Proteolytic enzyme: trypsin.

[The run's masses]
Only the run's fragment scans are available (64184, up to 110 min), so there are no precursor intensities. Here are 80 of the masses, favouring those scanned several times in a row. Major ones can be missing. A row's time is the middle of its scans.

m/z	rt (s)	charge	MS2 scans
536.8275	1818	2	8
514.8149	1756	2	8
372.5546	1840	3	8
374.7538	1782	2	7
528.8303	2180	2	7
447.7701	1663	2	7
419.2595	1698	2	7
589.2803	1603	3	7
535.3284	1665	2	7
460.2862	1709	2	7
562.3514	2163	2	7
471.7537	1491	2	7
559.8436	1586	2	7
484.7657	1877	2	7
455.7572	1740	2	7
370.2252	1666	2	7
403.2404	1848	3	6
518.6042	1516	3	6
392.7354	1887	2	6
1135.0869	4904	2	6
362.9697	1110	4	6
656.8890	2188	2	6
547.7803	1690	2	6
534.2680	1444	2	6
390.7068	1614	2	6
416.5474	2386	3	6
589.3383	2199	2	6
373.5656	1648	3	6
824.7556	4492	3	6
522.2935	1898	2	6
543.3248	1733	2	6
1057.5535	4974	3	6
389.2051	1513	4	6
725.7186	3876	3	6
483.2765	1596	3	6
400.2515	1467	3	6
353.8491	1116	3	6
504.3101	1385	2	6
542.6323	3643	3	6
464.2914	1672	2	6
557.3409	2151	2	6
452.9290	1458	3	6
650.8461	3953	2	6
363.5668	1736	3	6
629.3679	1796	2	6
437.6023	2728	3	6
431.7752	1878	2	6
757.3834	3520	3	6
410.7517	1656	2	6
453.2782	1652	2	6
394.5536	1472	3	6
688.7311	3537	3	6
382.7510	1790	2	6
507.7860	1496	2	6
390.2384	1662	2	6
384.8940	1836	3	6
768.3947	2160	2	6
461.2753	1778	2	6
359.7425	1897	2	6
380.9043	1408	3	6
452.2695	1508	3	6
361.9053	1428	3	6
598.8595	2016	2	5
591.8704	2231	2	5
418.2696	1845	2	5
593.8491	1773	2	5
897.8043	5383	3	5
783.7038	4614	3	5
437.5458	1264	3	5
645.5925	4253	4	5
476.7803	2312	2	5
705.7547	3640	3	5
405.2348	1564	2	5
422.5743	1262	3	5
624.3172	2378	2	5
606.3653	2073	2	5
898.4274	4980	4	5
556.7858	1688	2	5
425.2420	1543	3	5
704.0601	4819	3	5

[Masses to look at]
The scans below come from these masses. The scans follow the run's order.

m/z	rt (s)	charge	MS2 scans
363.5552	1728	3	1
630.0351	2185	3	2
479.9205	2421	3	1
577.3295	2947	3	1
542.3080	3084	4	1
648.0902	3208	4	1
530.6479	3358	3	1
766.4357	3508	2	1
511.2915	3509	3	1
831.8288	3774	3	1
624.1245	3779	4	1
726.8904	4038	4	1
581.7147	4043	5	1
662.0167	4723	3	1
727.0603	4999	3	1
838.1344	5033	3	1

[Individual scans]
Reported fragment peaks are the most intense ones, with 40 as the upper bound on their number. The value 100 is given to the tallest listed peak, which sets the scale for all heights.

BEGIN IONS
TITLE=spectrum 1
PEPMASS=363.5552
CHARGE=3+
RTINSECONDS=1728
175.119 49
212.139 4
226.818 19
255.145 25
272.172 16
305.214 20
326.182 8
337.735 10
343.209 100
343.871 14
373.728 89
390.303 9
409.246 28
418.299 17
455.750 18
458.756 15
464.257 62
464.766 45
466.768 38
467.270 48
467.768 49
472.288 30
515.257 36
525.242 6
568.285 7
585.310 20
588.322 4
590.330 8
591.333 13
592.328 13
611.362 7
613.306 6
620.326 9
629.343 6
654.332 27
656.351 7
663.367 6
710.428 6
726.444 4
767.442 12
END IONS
Peptide call: [TMTpro]-LRGDAPR (fairly high)
Annotated peaks: 175.12 is y1; 255.15 is y2-NH3; 272.17 is y2; 305.21 is intact tag; 326.18 is y3-NH3; 343.21 is y3; 373.73 is b4++; 390.30 is a1; 409.25 is b5++; 418.30 is b1; 515.26 is y5; 654.33 is y6-NH3

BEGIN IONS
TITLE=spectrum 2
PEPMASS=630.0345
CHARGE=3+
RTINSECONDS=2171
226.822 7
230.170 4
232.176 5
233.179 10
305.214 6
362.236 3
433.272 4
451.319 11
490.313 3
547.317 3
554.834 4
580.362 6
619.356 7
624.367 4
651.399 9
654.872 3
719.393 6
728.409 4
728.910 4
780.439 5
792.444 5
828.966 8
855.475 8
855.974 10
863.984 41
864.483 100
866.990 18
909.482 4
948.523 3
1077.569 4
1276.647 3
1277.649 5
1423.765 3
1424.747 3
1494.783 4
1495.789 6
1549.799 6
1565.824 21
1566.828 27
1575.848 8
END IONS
Peptide call: [TMTpro]-GANK[TMTpro]EEAEK[TMTpro] (high)
Annotated peaks: 305.21 is intact tag; 362.24 is b1; 433.27 is b2; 451.32 is y1; 490.31 is b4++; 547.32 is b3; 554.83 is b5++; 580.36 is y2; 619.36 is b6++; 624.37 is prec-NH3+++; 651.40 is y3; 654.87 is b7++; 719.39 is b8++; 780.44 is y4; 909.48 is y5

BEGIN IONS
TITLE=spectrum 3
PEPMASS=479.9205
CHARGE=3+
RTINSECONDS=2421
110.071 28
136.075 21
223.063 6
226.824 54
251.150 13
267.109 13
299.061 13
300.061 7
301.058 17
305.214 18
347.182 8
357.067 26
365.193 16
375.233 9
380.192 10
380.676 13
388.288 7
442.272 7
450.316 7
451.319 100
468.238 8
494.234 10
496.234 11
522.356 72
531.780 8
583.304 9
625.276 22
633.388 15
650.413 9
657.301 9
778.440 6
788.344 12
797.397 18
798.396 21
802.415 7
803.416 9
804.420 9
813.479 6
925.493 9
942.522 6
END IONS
Peptide call: MNLHEYQAK[TMTpro] (medium); else MNIHEYQAK[TMTpro] (very low)
Annotated peaks for the first candidate: 110.07 is H immonium; 136.08 is Y immonium; 251.15 is internal LH; 267.11 is internal HE; 305.21 is intact tag; 365.19 is internal NLH; 380.19 is internal LHE; 451.32 is y1; 468.24 is a4; 494.23 is internal NLHE; 496.23 is b4; 522.36 is y2; 531.78 is y6-NH3++; 625.28 is b5; 633.39 is y3-NH3; 650.41 is y3; 788.34 is b6; 813.48 is y4; 925.49 is y5-NH3; 942.52 is y5

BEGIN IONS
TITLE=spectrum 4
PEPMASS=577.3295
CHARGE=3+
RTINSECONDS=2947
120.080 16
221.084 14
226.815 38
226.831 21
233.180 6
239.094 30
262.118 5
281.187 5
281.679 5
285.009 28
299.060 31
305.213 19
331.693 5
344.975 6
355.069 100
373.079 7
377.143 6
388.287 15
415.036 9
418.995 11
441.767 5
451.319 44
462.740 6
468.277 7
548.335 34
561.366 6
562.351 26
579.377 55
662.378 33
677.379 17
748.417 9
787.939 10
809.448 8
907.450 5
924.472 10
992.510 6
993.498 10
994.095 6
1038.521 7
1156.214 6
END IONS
Peptide call: DK[TMTpro]NFDNIQK[TMTpro] (high)
Annotated peaks: 120.08 is F immonium; 281.68 is y2-NH3++; 305.21 is intact tag; 331.69 is b3++; 377.14 is internal NFD; 451.32 is y1; 462.74 is b5++; 548.34 is b2; 561.37 is y2-H2O; 562.35 is y2-NH3; 579.38 is y2; 662.38 is b3; 809.45 is b4; 907.45 is b5-NH3; 924.47 is b5; 1038.52 is b6

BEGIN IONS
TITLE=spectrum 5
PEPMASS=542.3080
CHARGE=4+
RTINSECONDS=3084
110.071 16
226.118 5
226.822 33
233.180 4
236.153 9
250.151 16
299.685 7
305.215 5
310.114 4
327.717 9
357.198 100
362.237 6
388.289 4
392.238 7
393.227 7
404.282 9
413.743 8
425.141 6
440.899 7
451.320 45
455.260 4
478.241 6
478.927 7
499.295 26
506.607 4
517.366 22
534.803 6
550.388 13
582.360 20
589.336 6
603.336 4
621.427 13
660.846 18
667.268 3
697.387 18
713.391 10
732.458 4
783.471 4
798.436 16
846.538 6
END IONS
Peptide call: [TMTpro]-VIHEIDGHDPQAVK[TMTpro] (high)
Annotated peaks: 110.07 is H immonium; 305.22 is intact tag; 310.11 is internal DGH; 327.72 is b3++; 392.24 is b4++; 404.28 is b1; 425.14 is internal DGHD; 440.90 is b9+++; 451.32 is y1; 517.37 is b2; 534.80 is b7++; 550.39 is y2; 603.34 is b8++; 621.43 is y3; 660.85 is b9++; 732.46 is y4-NH3; 783.47 is b4; 846.54 is y5

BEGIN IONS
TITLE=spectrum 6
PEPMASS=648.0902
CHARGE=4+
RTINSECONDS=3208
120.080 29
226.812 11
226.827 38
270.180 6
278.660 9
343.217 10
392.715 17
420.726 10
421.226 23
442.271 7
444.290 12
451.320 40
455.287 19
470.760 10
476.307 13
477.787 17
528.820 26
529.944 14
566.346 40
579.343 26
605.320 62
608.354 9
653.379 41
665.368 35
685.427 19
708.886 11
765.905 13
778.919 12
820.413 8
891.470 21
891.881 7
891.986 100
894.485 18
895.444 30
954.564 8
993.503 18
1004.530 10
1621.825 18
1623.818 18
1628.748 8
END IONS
Peptide call: [TMTpro]-GK[TMTpro]DFTGDSNGSDFSDK[TMTpro] (fairly high)
Annotated peaks: 120.08 is F immonium; 451.32 is y1; 455.29 is b3++; 528.82 is b4++; 566.35 is y2; 579.34 is b5++; 653.38 is y3; 665.37 is b7++; 708.89 is b8++; 765.91 is b9++; 895.44 is b12++

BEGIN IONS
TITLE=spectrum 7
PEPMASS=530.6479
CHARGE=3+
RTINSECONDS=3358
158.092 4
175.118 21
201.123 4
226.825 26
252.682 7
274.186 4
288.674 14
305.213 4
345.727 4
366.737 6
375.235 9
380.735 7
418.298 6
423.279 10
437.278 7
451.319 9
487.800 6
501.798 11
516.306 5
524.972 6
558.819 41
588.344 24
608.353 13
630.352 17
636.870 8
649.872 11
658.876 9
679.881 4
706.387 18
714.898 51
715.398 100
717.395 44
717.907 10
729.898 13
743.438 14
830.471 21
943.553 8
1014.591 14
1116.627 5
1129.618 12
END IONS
Peptide call: [TMTpro]-RDALLENVTVR (high)
Annotated peaks: 158.09 is y1-NH3; 175.12 is y1; 201.12 is internal VT; 274.19 is y2; 288.67 is b2++; 305.21 is intact tag; 375.24 is y3; 380.74 is b4++; 437.28 is b5++; 501.80 is b6++; 524.97 is prec-NH3+++; 558.82 is b7++; 588.34 is y5; 608.35 is b8++; 630.35 is b3-NH3; 649.87 is b9-H2O++; 658.88 is b9++; 743.44 is b4-NH3; 830.47 is y7; 943.55 is y8; 1014.59 is y9; 1116.63 is b7; 1129.62 is y10

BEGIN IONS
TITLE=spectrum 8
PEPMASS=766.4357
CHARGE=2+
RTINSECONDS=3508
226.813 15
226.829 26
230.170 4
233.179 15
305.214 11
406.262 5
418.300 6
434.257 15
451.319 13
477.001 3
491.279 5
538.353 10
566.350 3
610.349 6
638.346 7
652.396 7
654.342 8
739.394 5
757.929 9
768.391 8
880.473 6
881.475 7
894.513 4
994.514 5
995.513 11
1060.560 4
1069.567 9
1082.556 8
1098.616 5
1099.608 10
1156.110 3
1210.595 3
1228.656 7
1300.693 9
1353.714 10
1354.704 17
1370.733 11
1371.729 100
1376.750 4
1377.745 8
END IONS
Peptide call: [TMTpro]-EGFELNSK[TMTpro] (high)
Annotated peaks: 305.21 is intact tag; 406.26 is a1; 434.26 is b1; 451.32 is y1; 491.28 is b2; 538.35 is y2; 610.35 is a3; 638.35 is b3; 652.40 is y3; 880.47 is b5; 894.51 is y5; 994.51 is b6; 1098.62 is y7

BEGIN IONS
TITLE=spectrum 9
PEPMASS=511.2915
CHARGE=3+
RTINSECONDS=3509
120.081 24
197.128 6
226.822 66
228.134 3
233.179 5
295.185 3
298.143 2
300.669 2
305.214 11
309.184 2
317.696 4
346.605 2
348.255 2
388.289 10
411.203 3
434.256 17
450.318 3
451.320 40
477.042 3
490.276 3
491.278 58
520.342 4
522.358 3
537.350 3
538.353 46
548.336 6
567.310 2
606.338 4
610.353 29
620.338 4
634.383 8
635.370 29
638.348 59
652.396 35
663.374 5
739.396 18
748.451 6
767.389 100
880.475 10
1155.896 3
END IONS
Same neutral mass as scan 8, in a different charge state and at about the same time. Recurring here: that scan's b1, b2, b3, b5, y1, y2 and y3.
Peptide call: [TMTpro]-EGFELNSK[TMTpro] (high)
Annotated peaks: 120.08 is F immonium; 228.13 is internal LN; 305.21 is intact tag; 317.70 is y3-H2O++; 434.26 is b1; 451.32 is y1; 491.28 is b2; 520.34 is y2-H2O; 538.35 is y2; 610.35 is a3; 620.34 is b3-H2O; 634.38 is y3-H2O; 635.37 is y3-NH3; 638.35 is b3; 652.40 is y3; 739.40 is a4; 748.45 is y4-NH3; 767.39 is b4; 880.48 is b5

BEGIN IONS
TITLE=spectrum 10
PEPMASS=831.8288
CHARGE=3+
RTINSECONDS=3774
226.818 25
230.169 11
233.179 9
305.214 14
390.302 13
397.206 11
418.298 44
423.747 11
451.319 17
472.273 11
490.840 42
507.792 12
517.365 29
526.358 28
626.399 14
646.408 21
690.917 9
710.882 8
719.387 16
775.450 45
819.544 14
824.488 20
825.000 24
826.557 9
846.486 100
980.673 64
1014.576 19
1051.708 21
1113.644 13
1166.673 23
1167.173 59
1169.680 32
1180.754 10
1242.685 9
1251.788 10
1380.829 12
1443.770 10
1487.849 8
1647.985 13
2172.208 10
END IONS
Peptide call: [TMTpro]-LVEEAPAVEAEAPK[TMTpro]K[TMTpro] (high)
Annotated peaks: 305.21 is intact tag; 390.30 is a1; 397.21 is internal PAVE; 418.30 is b1; 451.32 is y1; 490.84 is y3++; 517.37 is b2; 526.36 is y4++; 626.40 is y6++; 646.41 is b3; 690.92 is y7++; 775.45 is b4; 846.49 is b5; 980.67 is y3; 1014.58 is b7; 1051.71 is y4; 1113.64 is b8; 1180.75 is y5; 1242.69 is b9; 1251.79 is y6; 1380.83 is y7; 1647.99 is y10

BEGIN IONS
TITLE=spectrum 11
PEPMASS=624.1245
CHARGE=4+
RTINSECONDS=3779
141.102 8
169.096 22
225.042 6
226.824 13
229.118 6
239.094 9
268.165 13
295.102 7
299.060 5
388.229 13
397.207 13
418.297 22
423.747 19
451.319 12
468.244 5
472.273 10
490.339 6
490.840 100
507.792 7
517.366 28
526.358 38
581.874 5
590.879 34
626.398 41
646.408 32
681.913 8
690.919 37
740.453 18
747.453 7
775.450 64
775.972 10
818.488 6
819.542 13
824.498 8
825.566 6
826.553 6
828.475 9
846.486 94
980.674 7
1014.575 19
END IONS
The same neutral mass as scan 10, at another charge and at about the same time. Recurring here: that scan's b5, b7, y1, y3, y3++, y4++, y6++ and y7++.
Peptide call: [TMTpro]-LVEEAPAVEAEAPK[TMTpro]K[TMTpro] (high)
Annotated peaks: 141.10 is internal AP-CO; 169.10 is internal AP; 229.12 is internal VE; 268.17 is internal PAV; 397.21 is internal PAVE; 418.30 is b1; 451.32 is y1; 468.24 is internal PAVEA; 490.84 is y3++; 517.37 is b2; 526.36 is y4++; 581.87 is y5-H2O++; 590.88 is y5++; 626.40 is y6++; 646.41 is b3; 681.91 is y7-H2O++; 690.92 is y7++; 740.45 is y8++; 747.45 is a4; 775.45 is b4; 775.97 is y9++; 818.49 is a5; 824.50 is y10++; 828.48 is b5-H2O; 846.49 is b5; 980.67 is y3; 1014.58 is b7

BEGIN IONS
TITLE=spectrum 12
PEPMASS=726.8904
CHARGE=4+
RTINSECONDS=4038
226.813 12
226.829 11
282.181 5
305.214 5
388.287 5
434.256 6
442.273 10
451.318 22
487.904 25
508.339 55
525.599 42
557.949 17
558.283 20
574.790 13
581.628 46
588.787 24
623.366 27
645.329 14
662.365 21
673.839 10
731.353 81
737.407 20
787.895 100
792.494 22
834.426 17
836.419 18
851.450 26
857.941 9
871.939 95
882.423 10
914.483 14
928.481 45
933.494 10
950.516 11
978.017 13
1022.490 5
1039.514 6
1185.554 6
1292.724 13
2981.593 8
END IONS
Peptide call: [TMTpro]-HEGPEGAGHLGDLPALVVNNDGK[TMTpro] (high)
Annotated peaks: 282.18 is internal LPA; 305.21 is intact tag; 442.27 is b1; 451.32 is y1; 487.90 is b12+++; 508.34 is y2; 525.60 is b13+++; 557.95 is b14+++; 558.28 is b14+++ iso1; 581.63 is b15+++; 588.79 is b9++; 623.37 is y3; 645.33 is b10++; 673.84 is b11++; 731.35 is b12++; 737.41 is y4; 787.90 is b13++; 834.43 is y5-NH3; 836.42 is b14++; 851.45 is y5; 871.94 is b15++; 928.48 is b16++; 933.49 is y6-NH3; 950.52 is y6; 978.02 is b17++; 1039.51 is b8

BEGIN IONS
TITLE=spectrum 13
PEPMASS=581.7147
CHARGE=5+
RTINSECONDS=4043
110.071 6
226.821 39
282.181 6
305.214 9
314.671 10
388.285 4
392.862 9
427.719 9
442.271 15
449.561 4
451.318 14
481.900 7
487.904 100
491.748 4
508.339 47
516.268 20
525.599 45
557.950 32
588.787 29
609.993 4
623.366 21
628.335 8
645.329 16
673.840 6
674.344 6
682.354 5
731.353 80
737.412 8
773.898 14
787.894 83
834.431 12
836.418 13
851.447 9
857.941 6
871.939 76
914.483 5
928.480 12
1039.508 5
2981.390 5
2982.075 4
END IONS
Same neutral mass as scan 12, at another charge and at about the same time. The peaks in common include scan 12's b14+++, b15++, b16++, y1, y2, y3, y4 and y5.
Peptide call: [TMTpro]-HEGPEGAGHLGDLPALVVNNDGK[TMTpro] (high)
Annotated peaks: 110.07 is H immonium; 282.18 is internal LPA; 305.21 is intact tag; 314.67 is b3++; 392.86 is b9+++; 427.72 is b5++; 442.27 is b1; 449.56 is b11+++; 451.32 is y1; 487.90 is b12+++; 491.75 is b7++; 508.34 is y2; 525.60 is b13+++; 557.95 is b14+++; 588.79 is b9++; 623.37 is y3; 628.34 is b3; 645.33 is b10++; 673.84 is b11++; 674.34 is b11++ iso1; 731.35 is b12++; 737.41 is y4; 787.89 is b13++; 834.43 is y5-NH3; 836.42 is b14++; 851.45 is y5; 871.94 is b15++; 928.48 is b16++; 1039.51 is b8

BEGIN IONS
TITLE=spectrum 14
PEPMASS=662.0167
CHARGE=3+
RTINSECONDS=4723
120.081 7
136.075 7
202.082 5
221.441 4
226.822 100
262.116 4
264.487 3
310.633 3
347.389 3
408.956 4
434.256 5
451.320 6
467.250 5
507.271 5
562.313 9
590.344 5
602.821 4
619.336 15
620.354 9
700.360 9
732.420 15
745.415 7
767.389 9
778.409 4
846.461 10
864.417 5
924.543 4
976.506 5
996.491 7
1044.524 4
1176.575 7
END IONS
Peptide call: [TMTpro]-DSLM[Oxidation]LQLYPDAELR (fairly high)
Annotated peaks: 136.08 is Y immonium; 507.27 is b2; 620.35 is b3; 700.36 is y6; 767.39 is b4; 976.51 is y8

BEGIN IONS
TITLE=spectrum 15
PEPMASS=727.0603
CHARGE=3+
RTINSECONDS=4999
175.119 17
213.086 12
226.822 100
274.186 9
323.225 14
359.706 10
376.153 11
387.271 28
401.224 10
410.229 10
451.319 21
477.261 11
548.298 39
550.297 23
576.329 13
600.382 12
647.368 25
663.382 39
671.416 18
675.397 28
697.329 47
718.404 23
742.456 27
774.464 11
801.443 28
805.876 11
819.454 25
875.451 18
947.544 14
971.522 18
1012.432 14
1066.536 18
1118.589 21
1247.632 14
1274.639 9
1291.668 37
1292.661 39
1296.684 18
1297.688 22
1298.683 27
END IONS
Peptide call: [TMTpro]-DQVATLEFNDAALQALR (high)
Annotated peaks: 175.12 is y1; 477.26 is y9-H2O++; 548.30 is b2; 600.38 is y5; 647.37 is b3; 671.42 is y6; 718.40 is b4; 742.46 is y7; 801.44 is b5-H2O; 819.45 is b5; 971.52 is y9; 1118.59 is y10; 1247.63 is y11

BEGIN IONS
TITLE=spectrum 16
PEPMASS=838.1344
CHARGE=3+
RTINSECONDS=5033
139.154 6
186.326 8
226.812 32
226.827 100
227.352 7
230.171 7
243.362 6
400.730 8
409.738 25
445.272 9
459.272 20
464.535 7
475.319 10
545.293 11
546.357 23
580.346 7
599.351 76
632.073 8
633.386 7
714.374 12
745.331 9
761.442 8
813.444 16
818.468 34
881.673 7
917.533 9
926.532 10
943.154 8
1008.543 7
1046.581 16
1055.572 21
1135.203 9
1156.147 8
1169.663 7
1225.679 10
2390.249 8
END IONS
Peptide call: [TMTpro]-VAASQGVELGAGIEIVDPEVVR (high)
Annotated peaks: 475.32 is b2; 546.36 is b3; 599.35 is y5; 633.39 is b4; 714.37 is y6; 761.44 is b5; 813.44 is y7; 818.47 is b6; 917.53 is b7; 926.53 is y8; 1046.58 is b8; 1055.57 is y9; 1225.68 is y11

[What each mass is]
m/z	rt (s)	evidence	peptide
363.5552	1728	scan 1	[TMTpro]-LRGDAPR
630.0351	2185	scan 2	[TMTpro]-GANK[TMTpro]EEAEK[TMTpro]
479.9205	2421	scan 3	MNLHEYQAK[TMTpro] (I or L uncertain)
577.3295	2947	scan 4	DK[TMTpro]NFDNIQK[TMTpro]
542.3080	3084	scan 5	[TMTpro]-VIHEIDGHDPQAVK[TMTpro]
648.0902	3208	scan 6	[TMTpro]-GK[TMTpro]DFTGDSNGSDFSDK[TMTpro]
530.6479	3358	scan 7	[TMTpro]-RDALLENVTVR
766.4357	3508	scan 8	[TMTpro]-EGFELNSK[TMTpro]
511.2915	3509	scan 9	[TMTpro]-EGFELNSK[TMTpro]
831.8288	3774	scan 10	[TMTpro]-LVEEAPAVEAEAPK[TMTpro]K[TMTpro]
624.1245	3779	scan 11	[TMTpro]-LVEEAPAVEAEAPK[TMTpro]K[TMTpro]
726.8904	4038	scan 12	[TMTpro]-HEGPEGAGHLGDLPALVVNNDGK[TMTpro]
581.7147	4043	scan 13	[TMTpro]-HEGPEGAGHLGDLPALVVNNDGK[TMTpro]
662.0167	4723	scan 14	[TMTpro]-DSLM[Oxidation]LQLYPDAELR
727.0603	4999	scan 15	[TMTpro]-DQVATLEFNDAALQALR
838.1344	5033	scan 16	[TMTpro]-VAASQGVELGAGIEIVDPEVVR